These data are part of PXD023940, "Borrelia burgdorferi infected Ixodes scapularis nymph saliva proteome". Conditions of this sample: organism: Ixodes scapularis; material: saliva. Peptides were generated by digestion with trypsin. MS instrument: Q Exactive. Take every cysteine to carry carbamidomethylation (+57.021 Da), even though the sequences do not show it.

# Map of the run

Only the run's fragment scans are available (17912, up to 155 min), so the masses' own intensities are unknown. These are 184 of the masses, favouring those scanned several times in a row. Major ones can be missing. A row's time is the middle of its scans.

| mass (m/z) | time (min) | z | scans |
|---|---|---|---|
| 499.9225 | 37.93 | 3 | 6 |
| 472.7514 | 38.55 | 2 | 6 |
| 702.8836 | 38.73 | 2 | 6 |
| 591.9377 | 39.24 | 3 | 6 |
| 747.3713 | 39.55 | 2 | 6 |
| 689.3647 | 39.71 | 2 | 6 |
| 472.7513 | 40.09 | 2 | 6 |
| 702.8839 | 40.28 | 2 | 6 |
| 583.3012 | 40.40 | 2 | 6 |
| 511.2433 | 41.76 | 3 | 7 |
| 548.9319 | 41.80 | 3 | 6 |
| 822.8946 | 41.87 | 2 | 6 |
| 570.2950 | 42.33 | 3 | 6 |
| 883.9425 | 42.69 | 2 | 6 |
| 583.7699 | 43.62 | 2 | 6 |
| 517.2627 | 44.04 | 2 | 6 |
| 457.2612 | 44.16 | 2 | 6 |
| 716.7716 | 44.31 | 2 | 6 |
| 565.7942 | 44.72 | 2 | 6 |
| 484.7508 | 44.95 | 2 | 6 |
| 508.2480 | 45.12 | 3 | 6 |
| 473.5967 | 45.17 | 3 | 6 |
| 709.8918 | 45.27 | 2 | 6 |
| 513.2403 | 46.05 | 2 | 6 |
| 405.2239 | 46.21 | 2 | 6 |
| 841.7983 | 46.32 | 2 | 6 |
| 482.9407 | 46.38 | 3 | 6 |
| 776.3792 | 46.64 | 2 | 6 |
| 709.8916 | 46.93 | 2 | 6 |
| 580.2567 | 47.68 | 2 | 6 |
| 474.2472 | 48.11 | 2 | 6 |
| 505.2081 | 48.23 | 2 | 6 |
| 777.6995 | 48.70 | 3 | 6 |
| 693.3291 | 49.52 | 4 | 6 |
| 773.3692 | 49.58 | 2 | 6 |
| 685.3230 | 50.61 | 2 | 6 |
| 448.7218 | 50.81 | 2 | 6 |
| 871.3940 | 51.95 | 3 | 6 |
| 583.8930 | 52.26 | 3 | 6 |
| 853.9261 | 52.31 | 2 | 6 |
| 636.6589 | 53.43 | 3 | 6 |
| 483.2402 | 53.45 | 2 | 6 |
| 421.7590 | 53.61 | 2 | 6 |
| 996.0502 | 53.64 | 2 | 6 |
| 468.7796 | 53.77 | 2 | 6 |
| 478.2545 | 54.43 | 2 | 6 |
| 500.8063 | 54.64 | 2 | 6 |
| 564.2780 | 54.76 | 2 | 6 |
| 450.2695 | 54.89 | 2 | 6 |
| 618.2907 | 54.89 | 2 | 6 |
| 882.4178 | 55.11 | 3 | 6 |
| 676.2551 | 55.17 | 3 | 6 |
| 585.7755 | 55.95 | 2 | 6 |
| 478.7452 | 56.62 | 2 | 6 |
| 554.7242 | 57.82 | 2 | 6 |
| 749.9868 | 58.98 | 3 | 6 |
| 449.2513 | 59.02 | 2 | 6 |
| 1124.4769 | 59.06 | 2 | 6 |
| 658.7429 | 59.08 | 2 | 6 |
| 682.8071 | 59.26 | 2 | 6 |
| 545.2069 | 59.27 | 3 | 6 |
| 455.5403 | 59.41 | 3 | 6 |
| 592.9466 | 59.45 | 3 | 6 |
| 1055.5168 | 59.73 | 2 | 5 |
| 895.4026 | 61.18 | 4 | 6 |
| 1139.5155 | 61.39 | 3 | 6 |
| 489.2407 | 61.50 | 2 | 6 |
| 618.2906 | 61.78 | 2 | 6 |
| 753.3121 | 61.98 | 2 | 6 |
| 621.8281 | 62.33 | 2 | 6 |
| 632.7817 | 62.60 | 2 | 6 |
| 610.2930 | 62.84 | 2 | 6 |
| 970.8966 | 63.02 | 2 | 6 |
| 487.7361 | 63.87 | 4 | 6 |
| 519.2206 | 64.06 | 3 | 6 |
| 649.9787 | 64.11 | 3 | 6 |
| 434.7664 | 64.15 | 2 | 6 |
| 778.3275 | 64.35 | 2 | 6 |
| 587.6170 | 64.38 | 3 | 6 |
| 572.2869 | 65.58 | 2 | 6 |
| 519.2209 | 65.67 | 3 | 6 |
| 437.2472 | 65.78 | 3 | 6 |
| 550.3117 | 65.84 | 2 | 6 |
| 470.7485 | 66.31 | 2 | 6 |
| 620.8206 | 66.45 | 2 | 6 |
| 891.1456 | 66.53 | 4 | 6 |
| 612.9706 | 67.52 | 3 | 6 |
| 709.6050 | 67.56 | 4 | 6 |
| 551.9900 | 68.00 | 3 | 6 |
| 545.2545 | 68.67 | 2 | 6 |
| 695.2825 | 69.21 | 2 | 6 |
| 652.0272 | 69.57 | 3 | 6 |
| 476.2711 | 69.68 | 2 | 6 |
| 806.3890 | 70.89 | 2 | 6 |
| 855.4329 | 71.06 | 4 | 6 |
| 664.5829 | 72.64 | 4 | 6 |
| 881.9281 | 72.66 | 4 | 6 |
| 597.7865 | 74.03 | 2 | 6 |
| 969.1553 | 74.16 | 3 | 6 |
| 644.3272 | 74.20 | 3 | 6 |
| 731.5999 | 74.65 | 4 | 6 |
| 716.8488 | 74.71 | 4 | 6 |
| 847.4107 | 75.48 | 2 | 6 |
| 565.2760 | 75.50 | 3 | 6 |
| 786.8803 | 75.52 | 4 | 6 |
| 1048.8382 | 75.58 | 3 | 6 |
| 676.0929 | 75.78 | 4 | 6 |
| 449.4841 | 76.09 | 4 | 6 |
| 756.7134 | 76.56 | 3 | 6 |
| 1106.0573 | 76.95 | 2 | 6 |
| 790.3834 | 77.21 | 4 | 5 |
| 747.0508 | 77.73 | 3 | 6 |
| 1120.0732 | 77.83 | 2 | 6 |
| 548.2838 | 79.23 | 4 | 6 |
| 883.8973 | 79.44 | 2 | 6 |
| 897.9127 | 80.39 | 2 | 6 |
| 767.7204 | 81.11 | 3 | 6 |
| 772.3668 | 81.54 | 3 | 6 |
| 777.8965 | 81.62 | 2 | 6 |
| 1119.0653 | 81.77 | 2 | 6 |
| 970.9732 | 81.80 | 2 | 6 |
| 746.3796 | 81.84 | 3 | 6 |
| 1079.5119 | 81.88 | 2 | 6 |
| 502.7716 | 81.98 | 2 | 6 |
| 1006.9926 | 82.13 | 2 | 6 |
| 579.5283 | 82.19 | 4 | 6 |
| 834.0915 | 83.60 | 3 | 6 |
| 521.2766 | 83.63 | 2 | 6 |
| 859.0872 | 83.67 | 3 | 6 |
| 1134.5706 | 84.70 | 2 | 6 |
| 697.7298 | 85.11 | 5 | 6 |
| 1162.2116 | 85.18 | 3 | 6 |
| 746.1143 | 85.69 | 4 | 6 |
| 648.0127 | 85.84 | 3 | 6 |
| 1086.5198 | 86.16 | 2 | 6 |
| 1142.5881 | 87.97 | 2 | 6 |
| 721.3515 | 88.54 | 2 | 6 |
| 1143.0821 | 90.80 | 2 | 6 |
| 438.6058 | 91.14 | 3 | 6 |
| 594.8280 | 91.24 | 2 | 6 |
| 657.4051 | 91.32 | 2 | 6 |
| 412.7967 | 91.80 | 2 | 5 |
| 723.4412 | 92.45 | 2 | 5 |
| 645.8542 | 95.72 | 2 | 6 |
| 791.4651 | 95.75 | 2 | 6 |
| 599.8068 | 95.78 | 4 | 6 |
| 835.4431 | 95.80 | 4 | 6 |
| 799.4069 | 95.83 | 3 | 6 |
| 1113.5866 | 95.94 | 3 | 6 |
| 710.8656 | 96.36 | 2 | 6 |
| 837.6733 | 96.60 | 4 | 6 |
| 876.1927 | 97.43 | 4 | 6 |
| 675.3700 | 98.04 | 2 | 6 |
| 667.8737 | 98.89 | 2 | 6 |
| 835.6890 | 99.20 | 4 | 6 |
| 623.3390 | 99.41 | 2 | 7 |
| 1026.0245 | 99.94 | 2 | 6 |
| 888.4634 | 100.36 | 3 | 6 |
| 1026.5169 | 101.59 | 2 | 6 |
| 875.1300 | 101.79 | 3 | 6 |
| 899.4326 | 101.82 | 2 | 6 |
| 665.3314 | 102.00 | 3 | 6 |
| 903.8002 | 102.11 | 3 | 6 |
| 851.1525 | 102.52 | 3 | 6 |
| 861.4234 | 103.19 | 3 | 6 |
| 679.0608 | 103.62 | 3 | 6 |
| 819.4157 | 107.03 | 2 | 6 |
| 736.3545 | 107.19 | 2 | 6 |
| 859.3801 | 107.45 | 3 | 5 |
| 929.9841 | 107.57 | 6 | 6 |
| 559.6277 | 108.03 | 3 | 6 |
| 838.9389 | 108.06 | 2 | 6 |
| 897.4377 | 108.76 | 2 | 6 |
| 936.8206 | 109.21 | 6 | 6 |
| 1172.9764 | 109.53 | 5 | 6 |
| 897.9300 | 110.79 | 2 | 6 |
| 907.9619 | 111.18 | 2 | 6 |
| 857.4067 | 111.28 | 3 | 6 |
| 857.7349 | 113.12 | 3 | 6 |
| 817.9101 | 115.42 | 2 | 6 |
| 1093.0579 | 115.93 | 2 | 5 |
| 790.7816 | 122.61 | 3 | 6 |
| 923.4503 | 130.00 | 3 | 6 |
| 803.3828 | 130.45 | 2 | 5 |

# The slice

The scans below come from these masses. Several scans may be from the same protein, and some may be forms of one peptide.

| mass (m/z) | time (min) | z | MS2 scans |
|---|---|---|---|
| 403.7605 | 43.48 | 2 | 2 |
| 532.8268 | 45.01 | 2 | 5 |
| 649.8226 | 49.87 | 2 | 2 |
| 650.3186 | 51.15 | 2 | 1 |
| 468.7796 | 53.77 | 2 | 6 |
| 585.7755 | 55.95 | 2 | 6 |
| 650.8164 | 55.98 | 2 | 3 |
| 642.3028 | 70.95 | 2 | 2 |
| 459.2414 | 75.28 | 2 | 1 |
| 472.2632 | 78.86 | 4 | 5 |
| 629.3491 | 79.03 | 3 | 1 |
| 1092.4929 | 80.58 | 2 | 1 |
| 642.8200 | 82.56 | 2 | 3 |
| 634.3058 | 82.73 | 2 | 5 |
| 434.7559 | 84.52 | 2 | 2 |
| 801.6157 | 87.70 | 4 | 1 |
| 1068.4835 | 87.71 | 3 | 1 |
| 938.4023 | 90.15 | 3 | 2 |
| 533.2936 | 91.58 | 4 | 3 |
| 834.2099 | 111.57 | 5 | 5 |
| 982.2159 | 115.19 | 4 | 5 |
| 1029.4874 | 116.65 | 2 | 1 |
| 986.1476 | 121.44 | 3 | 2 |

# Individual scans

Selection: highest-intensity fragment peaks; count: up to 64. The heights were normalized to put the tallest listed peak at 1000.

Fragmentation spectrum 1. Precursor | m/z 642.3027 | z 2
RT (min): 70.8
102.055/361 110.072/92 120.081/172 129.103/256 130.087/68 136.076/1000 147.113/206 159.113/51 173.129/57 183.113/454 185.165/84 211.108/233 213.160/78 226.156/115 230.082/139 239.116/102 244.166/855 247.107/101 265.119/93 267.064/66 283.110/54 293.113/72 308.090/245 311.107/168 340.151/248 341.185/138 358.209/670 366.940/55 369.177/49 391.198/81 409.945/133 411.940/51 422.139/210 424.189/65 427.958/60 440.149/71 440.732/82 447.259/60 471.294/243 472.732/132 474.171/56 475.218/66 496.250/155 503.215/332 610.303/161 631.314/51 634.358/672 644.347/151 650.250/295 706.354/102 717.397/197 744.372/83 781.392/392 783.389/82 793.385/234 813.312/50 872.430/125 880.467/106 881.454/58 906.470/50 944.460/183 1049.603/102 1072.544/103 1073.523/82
Peptide: (pyro)-QVEYM(ox)YINPK, near certain
Annotation: immonium E at 102.06; y1-H2O at 129.10; y1-NH3 at 130.09; immonium Y at 136.08; y1 at 147.11; a2 at 183.11; b2 at 211.11; y2-H2O at 226.16; y2 at 244.17; internal EY-CO at 265.12; internal YM(ox)-CO at 283.11; internal EY at 293.11; internal YM(ox) at 311.11; b3 at 340.15; y3-NH3 at 341.19; y3 at 358.21; y6 2+ at 391.20; internal EYM(ox)-H2O at 422.14; internal M(ox)YI at 424.19; internal EYM(ox) at 440.15; y7-CH4SO 2+ at 440.73; y4 at 471.29; y7 2+ at 472.73; internal YM(ox)Y at 474.17; a4 at 475.22; b4 at 503.22; p-CH4SO 2+ at 610.30; y5 at 634.36; b5 at 650.25; y6-CH4SO at 717.40; y6 at 781.39; b6 at 813.31; y7 at 944.46

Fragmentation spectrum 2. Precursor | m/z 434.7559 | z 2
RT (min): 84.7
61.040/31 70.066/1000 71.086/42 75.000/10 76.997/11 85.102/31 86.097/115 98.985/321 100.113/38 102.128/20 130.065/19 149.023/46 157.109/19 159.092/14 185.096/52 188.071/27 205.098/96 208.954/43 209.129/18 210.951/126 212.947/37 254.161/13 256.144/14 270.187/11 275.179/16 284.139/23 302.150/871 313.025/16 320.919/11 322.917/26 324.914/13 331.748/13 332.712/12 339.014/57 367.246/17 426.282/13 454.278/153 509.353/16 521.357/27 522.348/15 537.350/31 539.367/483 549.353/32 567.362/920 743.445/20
Peptide: RPLSLPW, very likely
Annotation: immonium P at 70.07; immonium L/I at 86.10; immonium W at 159.09; y1 at 205.10; b2 at 254.16; b5-H2O 2+ at 275.18; y2-H2O at 284.14; y2 at 302.15; b6 2+ at 332.71; b3 at 367.25; a4 at 426.28; b4 at 454.28; a5 at 539.37; b5-H2O at 549.35; b5 at 567.36

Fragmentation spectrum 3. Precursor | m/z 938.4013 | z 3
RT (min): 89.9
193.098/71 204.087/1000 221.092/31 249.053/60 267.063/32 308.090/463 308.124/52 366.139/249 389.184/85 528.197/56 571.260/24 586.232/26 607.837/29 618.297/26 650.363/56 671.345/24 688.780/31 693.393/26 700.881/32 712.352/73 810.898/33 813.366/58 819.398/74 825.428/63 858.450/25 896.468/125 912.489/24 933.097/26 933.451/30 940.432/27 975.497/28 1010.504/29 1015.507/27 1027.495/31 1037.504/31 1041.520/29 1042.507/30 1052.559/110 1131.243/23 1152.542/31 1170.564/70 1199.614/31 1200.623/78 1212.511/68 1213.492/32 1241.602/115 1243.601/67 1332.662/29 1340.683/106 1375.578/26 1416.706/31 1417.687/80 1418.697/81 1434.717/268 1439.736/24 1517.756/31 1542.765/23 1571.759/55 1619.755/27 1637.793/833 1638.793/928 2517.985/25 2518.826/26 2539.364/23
Peptide: GYSMFGVALTFN(HexNAc2Hex6)K, very likely
Annotation: a2 at 193.10; HexNAc at 204.09; b2 at 221.09; b3 at 308.12; HexHexNAc at 366.14; Hex2HexNAc at 528.20; b5 at 586.23; y6 at 693.39; b8 at 813.37; Y1 2+ at 819.40; b10 at 1027.50; Y0 at 1434.72; Y1 at 1637.79; Y1 iso1 at 1638.79

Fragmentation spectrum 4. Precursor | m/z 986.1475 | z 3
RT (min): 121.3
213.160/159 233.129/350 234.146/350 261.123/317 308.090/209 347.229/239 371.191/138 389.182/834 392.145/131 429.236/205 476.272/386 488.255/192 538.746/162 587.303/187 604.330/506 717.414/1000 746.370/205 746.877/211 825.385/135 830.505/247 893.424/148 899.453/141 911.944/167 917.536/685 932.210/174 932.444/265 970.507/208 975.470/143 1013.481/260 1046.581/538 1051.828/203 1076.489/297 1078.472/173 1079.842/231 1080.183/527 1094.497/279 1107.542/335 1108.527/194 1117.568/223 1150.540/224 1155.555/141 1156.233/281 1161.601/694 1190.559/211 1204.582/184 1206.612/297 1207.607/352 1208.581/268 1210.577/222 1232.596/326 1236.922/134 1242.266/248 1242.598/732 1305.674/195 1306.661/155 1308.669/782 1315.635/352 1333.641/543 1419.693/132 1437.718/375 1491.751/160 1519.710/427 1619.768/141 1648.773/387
Peptide: LSLDLYGHAFDTWEFDESILQELSK, near certain
Annotation: y2 at 234.15; y3 at 347.23; internal LQE at 371.19; internal EFD at 392.15; b4 at 429.24; y4 at 476.27; y5-NH3 at 587.30; y5 at 604.33; y6 at 717.41; y7 at 830.51; b8 at 899.45; y8 at 917.54; b9 at 970.51; y9 at 1046.58; b10 at 1117.57; y10 at 1161.60; b11 at 1232.60; y11 at 1308.67; b12-H2O at 1315.64; b12 at 1333.64; y12-H2O at 1419.69; y12 at 1437.72; b13 at 1519.71; b14 at 1648.77

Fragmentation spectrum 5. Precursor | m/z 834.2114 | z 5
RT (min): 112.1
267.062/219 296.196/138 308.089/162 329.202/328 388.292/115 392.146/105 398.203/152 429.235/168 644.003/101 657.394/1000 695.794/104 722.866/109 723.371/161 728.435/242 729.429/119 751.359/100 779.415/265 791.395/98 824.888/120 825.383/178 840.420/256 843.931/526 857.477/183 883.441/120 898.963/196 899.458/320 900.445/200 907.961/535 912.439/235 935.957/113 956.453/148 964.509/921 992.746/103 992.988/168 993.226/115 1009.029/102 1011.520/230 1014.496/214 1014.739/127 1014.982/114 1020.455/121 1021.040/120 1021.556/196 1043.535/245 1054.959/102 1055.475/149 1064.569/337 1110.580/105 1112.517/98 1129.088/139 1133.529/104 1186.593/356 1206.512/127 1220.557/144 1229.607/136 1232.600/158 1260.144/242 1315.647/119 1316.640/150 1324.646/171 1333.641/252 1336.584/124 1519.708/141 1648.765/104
Against scan 4, this peptide measures about 1210.60 Da heavier. Recurring here: that scan's b4, b8, b11, b12, b13 and b14.
Peptide: LSLDLYGHAFDTWEFDESILQELSKGEGEEAPGDKLK, near certain
Annotation: b3-H2O at 296.20; y6 2+ at 329.20; y3 at 388.29; internal EFD at 392.15; internal PGDK at 398.20; b4 at 429.24; y6 at 657.39; y14 2+ at 722.87; y14 2+ iso1 at 723.37; y7 at 728.44; b13-H2O 2+ at 751.36; y15 2+ at 779.42; y22 3+ at 791.40; b14 2+ at 824.89; b14 2+ iso1 at 825.38; y23 3+ at 840.42; y16 2+ at 843.93; y8 at 857.48; y24 3+ at 883.44; y17-H2O 2+ at 898.96; b8 at 899.46; y17 2+ at 907.96; y18 2+ at 964.51; b17 2+ at 1020.46; y19 2+ at 1021.04; y10 at 1043.54; b18-H2O 2+ at 1054.96; y20 2+ at 1064.57; y21 2+ at 1129.09; y22 2+ at 1186.59; y12 at 1229.61; b11 at 1232.60; y23 2+ at 1260.14; b12-H2O at 1315.65; b12-H2O iso1 at 1316.64; y24 2+ at 1324.65; b12 at 1333.64; b13 at 1519.71; b14 at 1648.77

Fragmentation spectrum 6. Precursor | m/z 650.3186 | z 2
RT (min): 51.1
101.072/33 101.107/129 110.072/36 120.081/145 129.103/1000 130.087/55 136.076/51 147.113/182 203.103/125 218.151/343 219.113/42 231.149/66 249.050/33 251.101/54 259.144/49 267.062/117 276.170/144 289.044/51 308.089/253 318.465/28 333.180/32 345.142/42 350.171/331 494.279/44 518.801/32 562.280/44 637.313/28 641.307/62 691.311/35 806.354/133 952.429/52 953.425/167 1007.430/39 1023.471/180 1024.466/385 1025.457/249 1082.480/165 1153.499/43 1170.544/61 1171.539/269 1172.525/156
Peptide: KFAFDQ(deam)TQDAK, likely; KFAFDQTQ(deam)DAK, long shot
Same sequence; the site is what is uncertain.
Annotation (first sequence): immonium Q at 101.07; a1 at 101.11; immonium F at 120.08; y1-H2O at 129.10; y1-NH3 at 130.09; y1 at 147.11; y2 at 218.15; internal FA at 219.11; b2-NH3 at 259.14; b2 at 276.17; y3 at 333.18; internal TQD at 345.14; b4 at 494.28; y5 at 562.28; p-H2O 2+ at 641.31; y7 at 806.35; y8 at 953.43; y9-NH3 at 1007.43; y9 at 1024.47; b9 at 1082.48; b10 at 1153.50; y10 at 1171.54

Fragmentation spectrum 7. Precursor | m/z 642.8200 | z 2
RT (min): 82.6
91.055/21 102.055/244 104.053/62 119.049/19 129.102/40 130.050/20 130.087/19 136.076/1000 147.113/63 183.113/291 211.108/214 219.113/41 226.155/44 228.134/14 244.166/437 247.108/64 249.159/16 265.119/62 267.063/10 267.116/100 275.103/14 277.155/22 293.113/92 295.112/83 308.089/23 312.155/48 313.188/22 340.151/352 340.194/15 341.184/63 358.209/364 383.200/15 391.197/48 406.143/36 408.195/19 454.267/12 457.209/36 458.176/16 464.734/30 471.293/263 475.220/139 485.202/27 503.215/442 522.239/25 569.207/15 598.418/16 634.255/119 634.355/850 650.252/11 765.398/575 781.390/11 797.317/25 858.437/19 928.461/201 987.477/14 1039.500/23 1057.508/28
Relative to scan 1, the neutral mass is about 1.03 Da heavier. The peaks in common include scan 1's y1, y2, y3, y4 and y5.
Peptide: QVEYMYINPK, near certain
Annotation: immonium E at 102.06; immonium M at 104.05; y1-H2O at 129.10; y1-NH3 at 130.09; immonium Y at 136.08; y1 at 147.11; b2-NH3 at 211.11; y2-H2O at 226.16; b2 at 228.13; y2 at 244.17; internal YI-CO at 249.16; internal EY-CO at 265.12; internal YM-CO at 267.12; internal EY-H2O at 275.10; internal YI at 277.16; internal EY at 293.11; internal YM at 295.11; b3-NH3 at 340.15; y3-NH3 at 341.18; y3 at 358.21; y6 2+ at 383.20; internal YIN at 391.20; internal MYI at 408.20; y4-NH3 at 454.27; internal YMY at 458.18; y7 2+ at 464.73; y4 at 471.29; b4-NH3 at 503.22; internal MYIN at 522.24; b5-NH3 at 634.26; y5 at 634.36; y6 at 765.40; b6-NH3 at 797.32; y7 at 928.46; y8-H2O at 1039.50; y8 at 1057.51

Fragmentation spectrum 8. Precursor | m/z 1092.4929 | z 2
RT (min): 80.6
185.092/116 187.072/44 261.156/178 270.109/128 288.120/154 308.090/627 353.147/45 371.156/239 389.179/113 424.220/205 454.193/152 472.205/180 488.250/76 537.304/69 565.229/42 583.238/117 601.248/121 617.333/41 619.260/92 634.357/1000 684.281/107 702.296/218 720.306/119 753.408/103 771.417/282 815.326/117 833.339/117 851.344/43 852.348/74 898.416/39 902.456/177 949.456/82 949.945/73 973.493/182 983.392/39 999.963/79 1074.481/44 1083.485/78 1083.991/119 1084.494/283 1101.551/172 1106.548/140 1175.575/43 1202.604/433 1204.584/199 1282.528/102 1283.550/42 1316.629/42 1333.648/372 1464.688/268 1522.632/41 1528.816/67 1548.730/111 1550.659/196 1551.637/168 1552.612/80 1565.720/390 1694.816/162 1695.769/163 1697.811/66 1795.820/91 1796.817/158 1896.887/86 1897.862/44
Peptide: DATTTETMMTQAMHPLYNK, near certain
Annotation: b2 at 187.07; y2 at 261.16; b3-H2O at 270.11; b3 at 288.12; b4-H2O at 371.16; y3 at 424.22; b5-H2O at 472.21; internal PLYN at 488.25; y4 at 537.30; b6-H2O at 601.25; y5-NH3 at 617.33; b6 at 619.26; y5 at 634.36; b7-H2O at 702.30; b7 at 720.31; y6 at 771.42; b8-H2O at 833.34; b8 at 851.34; y15 2+ at 898.42; y7 at 902.46; y8 at 973.49; p-H2O 2+ at 1083.49; p-NH3 2+ at 1083.99; p-NH3 2+ iso1 at 1084.49; y9 at 1101.55; y10 at 1202.60; b12 at 1282.53; y11-NH3 at 1316.63; y11 at 1333.65; y12 at 1464.69; y13 at 1565.72; y15 at 1795.82; y15 iso1 at 1796.82; y16 at 1896.89

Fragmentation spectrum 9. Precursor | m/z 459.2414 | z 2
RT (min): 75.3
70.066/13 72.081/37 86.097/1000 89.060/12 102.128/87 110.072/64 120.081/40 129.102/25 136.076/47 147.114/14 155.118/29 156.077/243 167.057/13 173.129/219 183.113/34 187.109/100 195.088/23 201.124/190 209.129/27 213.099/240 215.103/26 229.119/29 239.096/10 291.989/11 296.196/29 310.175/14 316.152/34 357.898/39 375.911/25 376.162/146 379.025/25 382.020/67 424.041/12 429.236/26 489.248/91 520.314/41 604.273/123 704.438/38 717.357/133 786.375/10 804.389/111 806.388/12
Peptide: LSLDLYGH, near certain
Annotation: immonium L/I at 86.10; immonium H at 110.07; immonium Y at 136.08; y1 at 156.08; a2 at 173.13; b2-H2O at 183.11; y2-H2O at 195.09; b2 at 201.12; y2 at 213.10; internal LD at 229.12; b3-H2O at 296.20; internal SLD at 316.15; y3 at 376.16; b4 at 429.24; y4 at 489.25; y5 at 604.27; y6 at 717.36; y7-H2O at 786.38; y7 at 804.39

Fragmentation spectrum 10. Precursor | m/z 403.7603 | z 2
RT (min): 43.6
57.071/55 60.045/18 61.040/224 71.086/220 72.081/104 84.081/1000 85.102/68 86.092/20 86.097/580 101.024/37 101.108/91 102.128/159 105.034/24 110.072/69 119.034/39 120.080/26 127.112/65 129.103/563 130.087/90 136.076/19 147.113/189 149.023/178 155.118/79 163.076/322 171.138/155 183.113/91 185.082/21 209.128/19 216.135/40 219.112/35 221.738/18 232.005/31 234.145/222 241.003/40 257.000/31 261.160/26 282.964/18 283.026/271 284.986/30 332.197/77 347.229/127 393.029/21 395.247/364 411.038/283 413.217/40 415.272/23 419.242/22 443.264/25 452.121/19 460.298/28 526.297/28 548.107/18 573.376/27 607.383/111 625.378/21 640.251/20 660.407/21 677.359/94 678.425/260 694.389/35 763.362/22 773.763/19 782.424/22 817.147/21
Peptide: KAFILSK, likely
Annotation: immonium S at 60.05; immonium K-NH3 at 84.08; immonium L/I at 86.10; a1 at 101.11; immonium F at 120.08; y1-H2O at 129.10; y1-NH3 at 130.09; y1 at 147.11; b2-NH3 at 183.11; y2-H2O at 216.14; y2 at 234.15; internal AFI at 332.20; y3 at 347.23; p-NH3 2+ at 395.25; b4-NH3 at 443.26; b4 at 460.30; b5 at 573.38; y5 at 607.38; b6 at 660.41; y6 at 678.43

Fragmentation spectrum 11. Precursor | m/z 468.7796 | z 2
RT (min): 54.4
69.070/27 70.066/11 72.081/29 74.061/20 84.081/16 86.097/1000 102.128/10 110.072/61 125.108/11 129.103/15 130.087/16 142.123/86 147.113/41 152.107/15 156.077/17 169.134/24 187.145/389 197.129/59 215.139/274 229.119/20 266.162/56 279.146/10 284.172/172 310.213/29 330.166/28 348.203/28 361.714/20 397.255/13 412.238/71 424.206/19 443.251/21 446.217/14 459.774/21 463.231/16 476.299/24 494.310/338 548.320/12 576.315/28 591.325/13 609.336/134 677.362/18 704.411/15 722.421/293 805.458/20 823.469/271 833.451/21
Peptide: ITLDPIHK, near certain
Annotation: immonium P at 70.07; immonium T at 74.06; immonium K-NH3 at 84.08; immonium L/I at 86.10; immonium H at 110.07; y1-H2O at 129.10; y1-NH3 at 130.09; y1 at 147.11; a2 at 187.15; b2-H2O at 197.13; b2 at 215.14; internal LD at 229.12; y2-H2O at 266.16; y2 at 284.17; b3-H2O at 310.21; internal TLD at 330.17; internal PIH at 348.20; y6 2+ at 361.71; y3 at 397.26; y7 2+ at 412.24; b4 at 443.25; p-H2O 2+ at 459.77; internal DPIH at 463.23; y4-H2O at 476.30; y4 at 494.31; y5-H2O at 591.33; y5 at 609.34; y6-H2O at 704.41; y6 at 722.42; y7-H2O at 805.46; y7 at 823.47

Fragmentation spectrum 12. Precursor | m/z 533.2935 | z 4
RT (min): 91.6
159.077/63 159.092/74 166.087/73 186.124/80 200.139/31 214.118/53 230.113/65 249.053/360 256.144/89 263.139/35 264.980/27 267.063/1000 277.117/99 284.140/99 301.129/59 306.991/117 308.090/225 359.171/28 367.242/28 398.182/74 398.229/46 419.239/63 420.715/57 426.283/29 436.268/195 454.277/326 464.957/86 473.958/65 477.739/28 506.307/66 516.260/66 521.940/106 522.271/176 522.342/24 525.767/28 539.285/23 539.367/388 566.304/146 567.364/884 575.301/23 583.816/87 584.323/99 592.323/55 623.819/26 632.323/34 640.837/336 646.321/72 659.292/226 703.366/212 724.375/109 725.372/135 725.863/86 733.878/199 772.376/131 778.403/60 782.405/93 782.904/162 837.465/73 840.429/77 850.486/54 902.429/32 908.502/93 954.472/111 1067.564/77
Relative to scan 2, this peptide measures about 1261.65 Da heavier. Recurring here: that scan's b3, b4 and b5.
Peptide: RPLSLPWNVLNHHFRPF, near certain
Annotation: immonium W at 159.09; y1 at 166.09; internal NV-CO at 186.12; internal NV at 214.12; internal PW-CO at 256.14; y2 at 263.14; internal PW at 284.14; internal WN at 301.13; b3 at 367.24; internal PWN at 398.18; y3 at 419.24; y6 2+ at 420.72; a4 at 426.28; b4-H2O at 436.27; b4 at 454.28; y7 2+ at 477.74; y12 3+ at 521.94; y12 3+ iso1 at 522.27; y8-NH3 2+ at 525.77; a5 at 539.37; y4 at 566.30; b5 at 567.36; y9-NH3 2+ at 575.30; y9 2+ at 583.82; y9 2+ iso1 at 584.32; y10-NH3 2+ at 632.32; y10 2+ at 640.84; y5 at 703.37; internal PWNVLN at 724.38; y11-NH3 2+ at 725.37; y11 2+ at 733.88; y12 2+ at 782.41; y12 2+ iso1 at 782.90; y6 at 840.43; b7 at 850.49; y7 at 954.47; y8 at 1067.56

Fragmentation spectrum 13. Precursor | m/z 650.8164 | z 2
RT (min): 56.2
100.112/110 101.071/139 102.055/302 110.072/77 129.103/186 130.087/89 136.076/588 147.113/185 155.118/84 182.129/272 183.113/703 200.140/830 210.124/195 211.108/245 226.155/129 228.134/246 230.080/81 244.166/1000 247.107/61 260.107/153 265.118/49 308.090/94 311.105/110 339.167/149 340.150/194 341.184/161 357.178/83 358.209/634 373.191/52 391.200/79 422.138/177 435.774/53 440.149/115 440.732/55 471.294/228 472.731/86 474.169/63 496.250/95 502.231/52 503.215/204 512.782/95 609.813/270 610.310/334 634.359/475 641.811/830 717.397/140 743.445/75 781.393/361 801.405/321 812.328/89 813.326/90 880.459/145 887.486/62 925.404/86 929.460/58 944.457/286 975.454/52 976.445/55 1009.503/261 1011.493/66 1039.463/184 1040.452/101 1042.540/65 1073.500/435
Compared with scan 7, the neutral mass is about 15.99 Da heavier. Shared peaks include that scan's b2, y1, y2, y3, y4 and y5. Moved by the same mass, divided by the ion's charge: that scan's y6 to 781.39, y6 2+ to 391.20, y7 to 944.46, y7 2+ to 472.73, y8 to 1073.50.
Peptide: QVEYM(ox)YINPK, near certain
Annotation: a1 at 101.07; immonium E at 102.06; y1-H2O at 129.10; y1-NH3 at 130.09; immonium Y at 136.08; y1 at 147.11; a2 at 200.14; b2-H2O at 210.12; b2-NH3 at 211.11; y2-H2O at 226.16; b2 at 228.13; y2 at 244.17; internal YM(ox) at 311.11; b3-H2O at 339.17; b3-NH3 at 340.15; y3-NH3 at 341.18; b3 at 357.18; y3 at 358.21; y6 2+ at 391.20; internal EYM(ox)-H2O at 422.14; internal EYM(ox) at 440.15; y7-CH4SO 2+ at 440.73; y4 at 471.29; y7 2+ at 472.73; internal YM(ox)Y at 474.17; b4-H2O at 502.23; b4-NH3 at 503.22; y5 at 634.36; p-H2O 2+ at 641.81; y6-CH4SO at 717.40; y6 at 781.39; b6-H2O at 812.33; b6-H2O iso1 at 813.33; y7-CH4SO at 880.46; y7 at 944.46; y8-CH4SO at 1009.50; b8-H2O at 1039.46; b8-NH3 at 1040.45; y8 at 1073.50

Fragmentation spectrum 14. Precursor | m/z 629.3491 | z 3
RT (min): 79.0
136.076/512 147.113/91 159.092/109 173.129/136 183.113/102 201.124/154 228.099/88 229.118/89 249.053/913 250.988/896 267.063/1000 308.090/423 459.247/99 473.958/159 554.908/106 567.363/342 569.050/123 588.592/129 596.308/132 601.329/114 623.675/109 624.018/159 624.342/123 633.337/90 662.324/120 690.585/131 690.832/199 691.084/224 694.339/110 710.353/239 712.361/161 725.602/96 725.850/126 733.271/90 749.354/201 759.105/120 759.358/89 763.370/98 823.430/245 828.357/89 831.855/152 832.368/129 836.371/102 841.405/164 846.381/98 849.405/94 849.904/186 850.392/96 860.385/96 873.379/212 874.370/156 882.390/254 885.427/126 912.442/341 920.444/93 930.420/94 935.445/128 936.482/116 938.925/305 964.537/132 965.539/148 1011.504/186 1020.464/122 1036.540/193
Against scan 12, the neutral mass is about 244.12 Da lighter. Recurring here: scan 12's b5. Shifted by that mass: that scan's y5 to 459.25 (y3 here), y6 to 596.31 (y4 here), y7 to 710.35 (y5 here), y8 to 823.43 (y6 here).
Peptide: RPLSLPWNVLNHHFR, very likely
Annotation: immonium W at 159.09; y3 at 459.25; b5 at 567.36; y4 at 596.31; p-NH3 3+ at 623.68; y5 at 710.35; y6 at 823.43; b8 at 964.54; b8 iso1 at 965.54; y8 at 1036.54

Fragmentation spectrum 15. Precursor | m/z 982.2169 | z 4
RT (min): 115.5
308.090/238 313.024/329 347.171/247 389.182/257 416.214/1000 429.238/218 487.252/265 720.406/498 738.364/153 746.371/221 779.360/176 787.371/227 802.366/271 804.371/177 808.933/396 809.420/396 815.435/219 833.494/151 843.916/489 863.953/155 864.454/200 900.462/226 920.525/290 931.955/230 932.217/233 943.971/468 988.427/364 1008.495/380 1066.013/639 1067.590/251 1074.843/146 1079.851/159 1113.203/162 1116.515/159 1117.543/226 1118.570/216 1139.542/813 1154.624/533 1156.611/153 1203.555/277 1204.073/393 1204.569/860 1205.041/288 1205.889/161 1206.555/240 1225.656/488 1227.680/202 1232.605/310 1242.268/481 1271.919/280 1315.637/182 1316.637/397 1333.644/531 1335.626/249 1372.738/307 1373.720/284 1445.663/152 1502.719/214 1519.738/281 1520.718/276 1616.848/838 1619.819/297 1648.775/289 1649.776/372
Compared with scan 5, this peptide measures about 241.18 Da lighter. Shared peaks include that scan's b4, b11, b12, b13 and b14. Shifted by that mass, divided by the ion's charge: scan 5's y6 to 416.21 (y4 here), y7 to 487.25 (y5 here), y10 to 802.37 (y8 here), y12 to 988.43 (y10 here), y17 2+ to 787.37 (y15 2+ here).
Peptide: LSLDLYGHAFDTWEFDESILQELSKGEGEEAPGDK, near certain
Annotation: y4 at 416.21; b4 at 429.24; y5 at 487.25; y15 2+ at 787.37; y8 at 802.37; y16 2+ at 843.92; y17 2+ at 900.46; y18 2+ at 943.97; y10 at 988.43; y19 2+ at 1008.50; y20 2+ at 1066.01; y11 at 1116.52; y21 2+ at 1139.54; y12 at 1203.56; y22 2+ at 1204.07; y22 2+ iso1 at 1204.57; b11 at 1232.61; b12-H2O at 1315.64; y13 at 1316.64; b12 at 1333.64; y14 at 1445.66; b13 at 1519.74; b14 at 1648.78; b14 iso1 at 1649.78

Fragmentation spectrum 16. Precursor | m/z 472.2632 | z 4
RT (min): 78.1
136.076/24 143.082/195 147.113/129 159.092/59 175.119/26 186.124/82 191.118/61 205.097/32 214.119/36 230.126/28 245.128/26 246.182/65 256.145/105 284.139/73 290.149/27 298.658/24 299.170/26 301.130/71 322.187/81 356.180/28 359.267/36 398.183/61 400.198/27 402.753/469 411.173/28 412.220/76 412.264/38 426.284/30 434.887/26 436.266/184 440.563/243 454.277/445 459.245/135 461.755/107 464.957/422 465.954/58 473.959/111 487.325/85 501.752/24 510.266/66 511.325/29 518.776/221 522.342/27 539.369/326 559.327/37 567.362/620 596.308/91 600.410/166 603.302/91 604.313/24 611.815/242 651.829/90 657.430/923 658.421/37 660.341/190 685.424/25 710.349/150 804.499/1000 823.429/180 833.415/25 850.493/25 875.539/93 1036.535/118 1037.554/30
Same neutral mass as scan 14, at another charge. The peaks in common include scan 14's b5, y3, y4, y5, y6 and y8.
Peptide: RPLSLPWNVLNHHFR, near certain
Annotation: immonium W at 159.09; y1 at 175.12; internal NV-CO at 186.12; internal NV at 214.12; y3 2+ at 230.13; internal PW-CO at 256.15; internal PW at 284.14; y4 2+ at 298.66; internal WN at 301.13; y2 at 322.19; internal PWN at 398.18; internal WNV at 400.20; y6 2+ at 412.22; a4 at 426.28; b4-H2O at 436.27; y10 3+ at 440.56; b4 at 454.28; y3 at 459.25; y7 2+ at 461.76; y8-NH3 2+ at 510.27; y8 2+ at 518.78; a5 at 539.37; b5 at 567.36; y4 at 596.31; y9-NH3 2+ at 603.30; y9 2+ at 611.82; y10-NH3 2+ at 651.83; y10 2+ at 660.34; y5 at 710.35; y6 at 823.43; b7 at 850.49; y8 at 1036.54

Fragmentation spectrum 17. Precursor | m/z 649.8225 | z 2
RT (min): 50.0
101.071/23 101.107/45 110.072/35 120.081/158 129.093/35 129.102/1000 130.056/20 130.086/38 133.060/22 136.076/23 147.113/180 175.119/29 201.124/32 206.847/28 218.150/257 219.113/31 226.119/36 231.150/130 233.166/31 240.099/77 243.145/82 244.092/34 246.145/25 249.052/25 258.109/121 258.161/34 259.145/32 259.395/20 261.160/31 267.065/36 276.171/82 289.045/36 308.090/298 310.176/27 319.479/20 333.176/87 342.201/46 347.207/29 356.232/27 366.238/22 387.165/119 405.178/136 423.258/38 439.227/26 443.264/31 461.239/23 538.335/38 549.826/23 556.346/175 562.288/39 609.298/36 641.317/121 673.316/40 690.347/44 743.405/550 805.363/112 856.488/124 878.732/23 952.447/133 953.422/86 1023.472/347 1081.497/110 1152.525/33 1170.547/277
Peptide: KFAFDQTQDAK, near certain
Annotation: immonium Q at 101.07; a1 at 101.11; immonium F at 120.08; y1-H2O at 129.10; y1-NH3 at 130.09; y1 at 147.11; y2-NH3 at 201.12; y2 at 218.15; b2-H2O at 258.16; b2-NH3 at 259.15; b2 at 276.17; y3 at 333.18; b3 at 347.21; y4 at 461.24; y5 at 562.29; b5 at 609.30; p-NH3 2+ at 641.32; y6-NH3 at 673.32; y6 at 690.35; y7 at 805.36; y8 at 952.45; y9 at 1023.47; b9 at 1081.50; b10 at 1152.53; y10 at 1170.55

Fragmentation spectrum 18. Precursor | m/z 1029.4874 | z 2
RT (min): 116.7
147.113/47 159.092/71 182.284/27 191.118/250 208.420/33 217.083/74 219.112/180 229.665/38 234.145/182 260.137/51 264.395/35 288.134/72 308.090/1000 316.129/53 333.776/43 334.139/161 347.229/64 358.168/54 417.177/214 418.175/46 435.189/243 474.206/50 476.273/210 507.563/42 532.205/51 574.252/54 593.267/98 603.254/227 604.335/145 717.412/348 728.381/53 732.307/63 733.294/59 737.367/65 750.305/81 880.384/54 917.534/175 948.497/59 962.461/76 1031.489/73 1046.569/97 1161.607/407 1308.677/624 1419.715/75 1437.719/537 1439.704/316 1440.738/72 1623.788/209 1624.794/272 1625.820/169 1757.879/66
Compared with scan 4, this peptide measures about 898.46 Da lighter. The peaks in common include scan 4's y4, y5, y6, y8, y9, y10, y11 and y12. Shifted by that mass: scan 4's b10 to 219.11 (b2 here), b11 to 334.14 (b3 here), b12 to 435.19 (b4 here), b14 to 750.31 (b6 here).
Peptide: AFDTWEFDESILQELSK, near certain
Annotation: y1 at 147.11; immonium W at 159.09; a2 at 191.12; internal DT at 217.08; b2 at 219.11; y2 at 234.15; internal TW-CO at 260.14; internal TW at 288.13; b3-H2O at 316.13; b3 at 334.14; y3 at 347.23; b4-H2O at 417.18; b4 at 435.19; y4 at 476.27; internal DTWE at 532.21; b5-H2O at 603.25; y5 at 604.34; y6 at 717.41; b6-H2O at 732.31; b6 at 750.31; y8 at 917.53; y9 at 1046.57; y10 at 1161.61; y11 at 1308.68; y12-H2O at 1419.72; y12 at 1437.72; y13 at 1623.79; y13 iso1 at 1624.79

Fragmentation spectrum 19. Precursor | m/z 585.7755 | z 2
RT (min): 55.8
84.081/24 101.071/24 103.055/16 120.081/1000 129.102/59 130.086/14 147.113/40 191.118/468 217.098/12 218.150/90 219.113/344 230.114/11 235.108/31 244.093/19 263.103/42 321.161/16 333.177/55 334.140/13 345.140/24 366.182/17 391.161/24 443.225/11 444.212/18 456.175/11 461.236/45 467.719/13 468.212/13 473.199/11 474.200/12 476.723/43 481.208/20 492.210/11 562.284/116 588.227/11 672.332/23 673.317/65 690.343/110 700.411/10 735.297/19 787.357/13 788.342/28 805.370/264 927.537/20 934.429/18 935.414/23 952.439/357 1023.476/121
Relative to scan 17, this peptide measures about 128.09 Da lighter. The peaks in common include scan 17's y2, y3, y4, y5, y6, y7, y8 and y9. Moved by the same mass: scan 17's b3 to 219.11 (b2 here), b5 to 481.21 (b4 here).
Peptide: FAFDQTQDAK, near certain
Annotation: immonium K-NH3 at 84.08; immonium Q at 101.07; immonium F at 120.08; y1-H2O at 129.10; y1-NH3 at 130.09; y1 at 147.11; a2 at 191.12; y2 at 218.15; b2 at 219.11; internal QT at 230.11; internal FD-CO at 235.11; internal DQ at 244.09; internal FD at 263.10; y3 at 333.18; internal AFD at 334.14; internal DQT at 345.14; b3 at 366.18; internal FDQ at 391.16; y4-H2O at 443.23; y4-NH3 at 444.21; y4 at 461.24; y8-H2O 2+ at 467.72; y8-NH3 2+ at 468.21; internal DQTQ at 473.20; y8 2+ at 476.72; b4 at 481.21; internal FDQT at 492.21; y5 at 562.28; y6-H2O at 672.33; y6-NH3 at 673.32; y6 at 690.34; y7-H2O at 787.36; y7-NH3 at 788.34; y7 at 805.37; y8-H2O at 934.43; y8-NH3 at 935.41; y8 at 952.44; y9 at 1023.48

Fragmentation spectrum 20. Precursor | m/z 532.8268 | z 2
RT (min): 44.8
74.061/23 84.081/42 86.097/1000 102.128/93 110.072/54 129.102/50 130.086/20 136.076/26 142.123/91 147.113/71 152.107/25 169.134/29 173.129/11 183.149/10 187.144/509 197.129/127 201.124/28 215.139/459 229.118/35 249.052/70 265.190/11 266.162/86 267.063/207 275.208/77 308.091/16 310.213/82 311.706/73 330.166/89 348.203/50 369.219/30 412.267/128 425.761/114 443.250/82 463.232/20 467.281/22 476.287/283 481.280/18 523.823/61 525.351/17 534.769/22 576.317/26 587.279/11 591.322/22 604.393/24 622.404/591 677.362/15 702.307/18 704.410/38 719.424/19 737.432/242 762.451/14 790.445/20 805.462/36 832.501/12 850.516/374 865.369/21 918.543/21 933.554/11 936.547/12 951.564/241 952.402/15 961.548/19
Relative to scan 11, the neutral mass is about 128.09 Da heavier. Recurring here: scan 11's b2, b4 and y1. Shifted by that mass: scan 11's y2 to 412.27 (y3 here), y3 to 525.35 (y4 here), y4 to 622.40 (y5 here), y5 to 737.43 (y6 here), y6 to 850.52 (y7 here).
Peptide: ITLDPIHKK, near certain
Annotation: immonium T at 74.06; immonium K-NH3 at 84.08; immonium L/I at 86.10; immonium H at 110.07; y1-H2O at 129.10; y1-NH3 at 130.09; y1 at 147.11; a2 at 187.14; b2-H2O at 197.13; internal LD-CO at 201.12; b2 at 215.14; internal LD at 229.12; internal HK at 266.16; y2 at 275.21; b3-H2O at 310.21; y5 2+ at 311.71; internal TLD at 330.17; internal PIH at 348.20; y6 2+ at 369.22; y3 at 412.27; y7 2+ at 425.76; b4 at 443.25; internal DPIH at 463.23; y8-H2O 2+ at 467.28; y8 2+ at 476.29; p-H2O 2+ at 523.82; y4 at 525.35; y5 at 622.40; y6-H2O at 719.42; y6 at 737.43; a7 at 762.45; b7 at 790.45; y7-H2O at 832.50; y7 at 850.52; b8 at 918.54; y8-H2O at 933.55; y8 at 951.56

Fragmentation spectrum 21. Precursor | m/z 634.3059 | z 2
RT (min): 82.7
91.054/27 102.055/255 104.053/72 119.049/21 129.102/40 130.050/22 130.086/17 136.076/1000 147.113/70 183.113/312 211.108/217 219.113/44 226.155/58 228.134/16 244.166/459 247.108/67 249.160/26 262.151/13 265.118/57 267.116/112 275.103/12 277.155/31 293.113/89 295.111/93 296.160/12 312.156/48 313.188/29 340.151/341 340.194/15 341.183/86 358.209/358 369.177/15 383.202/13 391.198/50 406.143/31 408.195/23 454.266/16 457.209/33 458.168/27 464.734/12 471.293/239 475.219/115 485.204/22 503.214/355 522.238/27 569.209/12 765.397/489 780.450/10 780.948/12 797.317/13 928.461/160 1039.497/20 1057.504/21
Against scan 1, the neutral mass is about 15.99 Da lighter. Shared peaks include that scan's b2, b3, b4, y1, y2, y3 and y4. Moved by the same mass, divided by the ion's charge: that scan's b6 to 797.32, y6 to 765.40, y6 2+ to 383.20, y7 to 928.46, y7 2+ to 464.73.
Peptide: (pyro)-QVEYMYINPK, near certain
Annotation: immonium E at 102.06; immonium M at 104.05; y1-H2O at 129.10; y1-NH3 at 130.09; immonium Y at 136.08; y1 at 147.11; a2 at 183.11; b2 at 211.11; y2-H2O at 226.16; internal IN at 228.13; y2 at 244.17; internal YI-CO at 249.16; internal EY-CO at 265.12; internal YM-CO at 267.12; internal EY-H2O at 275.10; internal YI at 277.16; internal EY at 293.11; internal YM at 295.11; a3 at 312.16; b3 at 340.15; y3-NH3 at 341.18; y3 at 358.21; y6 2+ at 383.20; internal YIN at 391.20; internal MYI at 408.20; y4-NH3 at 454.27; y7 2+ at 464.73; y4 at 471.29; a4 at 475.22; b4-H2O at 485.20; b4 at 503.21; internal MYIN at 522.24; y6 at 765.40; b6 at 797.32; y7 at 928.46; y8-H2O at 1039.50; y8 at 1057.50

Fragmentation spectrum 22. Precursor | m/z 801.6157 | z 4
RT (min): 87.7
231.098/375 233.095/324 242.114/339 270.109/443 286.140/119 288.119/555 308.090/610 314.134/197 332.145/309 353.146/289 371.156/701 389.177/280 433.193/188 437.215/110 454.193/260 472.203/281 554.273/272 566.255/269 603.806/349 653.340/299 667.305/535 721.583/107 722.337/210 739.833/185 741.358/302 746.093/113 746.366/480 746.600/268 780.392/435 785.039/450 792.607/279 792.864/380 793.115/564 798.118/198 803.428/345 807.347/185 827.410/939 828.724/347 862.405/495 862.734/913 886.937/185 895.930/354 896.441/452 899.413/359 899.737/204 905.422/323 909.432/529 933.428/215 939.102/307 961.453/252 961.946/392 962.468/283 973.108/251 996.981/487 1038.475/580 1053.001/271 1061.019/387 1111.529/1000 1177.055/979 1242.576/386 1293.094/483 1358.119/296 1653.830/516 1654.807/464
Peptide: DATTTETMMTQAMHPLYNKEELTEFDR, near certain
Annotation: internal TE at 231.10; internal TM at 233.10; b3-H2O at 270.11; b3 at 288.12; internal TTE-H2O at 314.13; internal TTE at 332.15; b4-H2O at 371.16; internal TTTE at 433.19; y3 at 437.22; b5-H2O at 472.20; y4 at 566.26; y5 at 667.31; y11 2+ at 722.34; y18 3+ at 741.36; y6 at 780.39; y19 3+ at 785.04; y13 2+ at 827.41; y20 3+ at 828.72; y21 3+ at 862.41; y21 3+ iso1 at 862.73; y14-H2O 2+ at 886.94; y14 2+ at 895.93; y22 3+ at 905.42; y7 at 909.43; y23 3+ at 939.10; y15 2+ at 961.45; y16 2+ at 996.98; y8 at 1038.48; y17 2+ at 1061.02; y18 2+ at 1111.53; y19 2+ at 1177.06; y20 2+ at 1242.58; y21 2+ at 1293.09; y13 at 1653.83

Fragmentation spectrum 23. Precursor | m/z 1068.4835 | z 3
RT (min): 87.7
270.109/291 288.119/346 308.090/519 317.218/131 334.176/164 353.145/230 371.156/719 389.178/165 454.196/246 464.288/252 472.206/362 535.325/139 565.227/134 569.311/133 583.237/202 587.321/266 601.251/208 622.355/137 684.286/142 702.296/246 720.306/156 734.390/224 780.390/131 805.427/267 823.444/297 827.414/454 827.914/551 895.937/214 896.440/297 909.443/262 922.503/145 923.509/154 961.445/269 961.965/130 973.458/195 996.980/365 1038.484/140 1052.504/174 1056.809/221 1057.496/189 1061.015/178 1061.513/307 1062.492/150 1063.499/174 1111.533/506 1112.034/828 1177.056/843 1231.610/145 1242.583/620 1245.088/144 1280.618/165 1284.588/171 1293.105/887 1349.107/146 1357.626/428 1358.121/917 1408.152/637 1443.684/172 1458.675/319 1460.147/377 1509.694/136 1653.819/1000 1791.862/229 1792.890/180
Same neutral mass as scan 22, in a different charge state and at about the same time. Recurring here: scan 22's y13 2+, y14 2+, y16 2+, y17 2+, y18 2+, y19 2+, y20 2+ and y21 2+.
Peptide: DATTTETMMTQAMHPLYNKEELTEFDR, near certain
Annotation: b3-H2O at 270.11; b3 at 288.12; b4-H2O at 371.16; b5-H2O at 472.21; b6-H2O at 601.25; b7-H2O at 702.30; b7 at 720.31; y6 at 780.39; y13 2+ at 827.41; y13 2+ iso1 at 827.91; y14 2+ at 895.94; y14 2+ iso1 at 896.44; y7 at 909.44; y16 2+ at 996.98; y8 at 1038.48; y17-NH3 2+ at 1052.50; y17 2+ at 1061.02; y17 2+ iso1 at 1061.51; p-H2O 3+ at 1062.49; y18 2+ at 1111.53; y18 2+ iso1 at 1112.03; y19 2+ at 1177.06; y20 2+ at 1242.58; y10 at 1280.62; y21-NH3 2+ at 1284.59; y21 2+ at 1293.11; y22-NH3 2+ at 1349.11; y22 2+ at 1357.63; y22 2+ iso1 at 1358.12; y23 2+ at 1408.15; y11 at 1443.68; y24 2+ at 1458.68; y13 at 1653.82

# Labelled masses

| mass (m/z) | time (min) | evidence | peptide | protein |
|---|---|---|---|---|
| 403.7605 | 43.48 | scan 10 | KAFILSK (uncertain) | Putative vitellogenin-2 (A0A4D5RG15), if the peptide is right |
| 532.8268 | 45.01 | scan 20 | ITLDPIHKK | Putative vitellogenin-2 (A0A4D5RG15) |
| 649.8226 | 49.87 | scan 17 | KFAFDQTQDAK | Putative vitellogenin-2 (A0A4D5RG15) |
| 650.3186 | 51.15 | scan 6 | KFAFDQ(deam)TQDAK (site uncertain) | Putative vitellogenin-2 (A0A4D5RG15) |
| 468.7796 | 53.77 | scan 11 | ITLDPIHK | Putative vitellogenin-2 (A0A4D5RG15) |
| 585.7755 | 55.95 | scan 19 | FAFDQTQDAK | Putative vitellogenin-2 (A0A4D5RG15) |
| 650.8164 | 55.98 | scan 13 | QVEYM(ox)YINPK | Putative vitellogenin-2 (A0A4D5RG15) |
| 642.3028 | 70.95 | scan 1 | (pyro)-QVEYM(ox)YINPK | Putative vitellogenin-2 (A0A4D5RG15) |
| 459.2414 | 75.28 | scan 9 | LSLDLYGH | Putative vitellogenin-2 (A0A4D5RG15) |
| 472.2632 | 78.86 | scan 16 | RPLSLPWNVLNHHFR | Putative vitellogenin-2 (A0A4D5RG15) |
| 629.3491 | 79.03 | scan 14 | RPLSLPWNVLNHHFR | Putative vitellogenin-2 (A0A4D5RG15) |
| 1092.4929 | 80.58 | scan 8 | DATTTETMMTQAMHPLYNK | Putative vitellogenin-2 (A0A4D5RG15) |
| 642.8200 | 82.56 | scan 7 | QVEYMYINPK | Putative vitellogenin-2 (A0A4D5RG15) |
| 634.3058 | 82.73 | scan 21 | (pyro)-QVEYMYINPK | Putative vitellogenin-2 (A0A4D5RG15) |
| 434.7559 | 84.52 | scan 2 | RPLSLPW | Putative vitellogenin-2 (A0A4D5RG15) |
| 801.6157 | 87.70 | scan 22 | DATTTETMMTQAMHPLYNKEELTEFDR | Putative vitellogenin-2 (A0A4D5RG15) |
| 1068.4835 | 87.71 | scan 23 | DATTTETMMTQAMHPLYNKEELTEFDR | Putative vitellogenin-2 (A0A4D5RG15) |
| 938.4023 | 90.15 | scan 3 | GYSMFGVALTFN(HexNAc2Hex6)K | Putative vitellogenin-2 (A0A4D5RG15) |
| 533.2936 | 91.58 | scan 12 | RPLSLPWNVLNHHFRPF | Putative vitellogenin-2 (A0A4D5RG15) |
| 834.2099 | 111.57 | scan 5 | LSLDLYGHAFDTWEFDESILQELSKGEGEEAPGDKLK | Putative vitellogenin-2 (A0A4D5RG15) |
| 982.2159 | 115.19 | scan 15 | LSLDLYGHAFDTWEFDESILQELSKGEGEEAPGDK | Putative vitellogenin-2 (A0A4D5RG15) |
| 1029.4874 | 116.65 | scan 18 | AFDTWEFDESILQELSK | Putative vitellogenin-2 (A0A4D5RG15) |
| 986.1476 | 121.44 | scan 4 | LSLDLYGHAFDTWEFDESILQELSK | Putative vitellogenin-2 (A0A4D5RG15) |

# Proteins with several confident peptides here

- Scans 1, 2, 3, 4, 5, 6, 7, 8, 9, 11, 12, 13, 14, 15, 16, 17, 18, 19, 20, 21, 22 and 23: 16 peptides of Putative vitellogenin-2 (A0A4D5RG15). These scans cover residues 774-810, 846-866, 881-893, 914-922, 927-943 and 954-980 of its 1537 residues. Scan 10 may belong here too.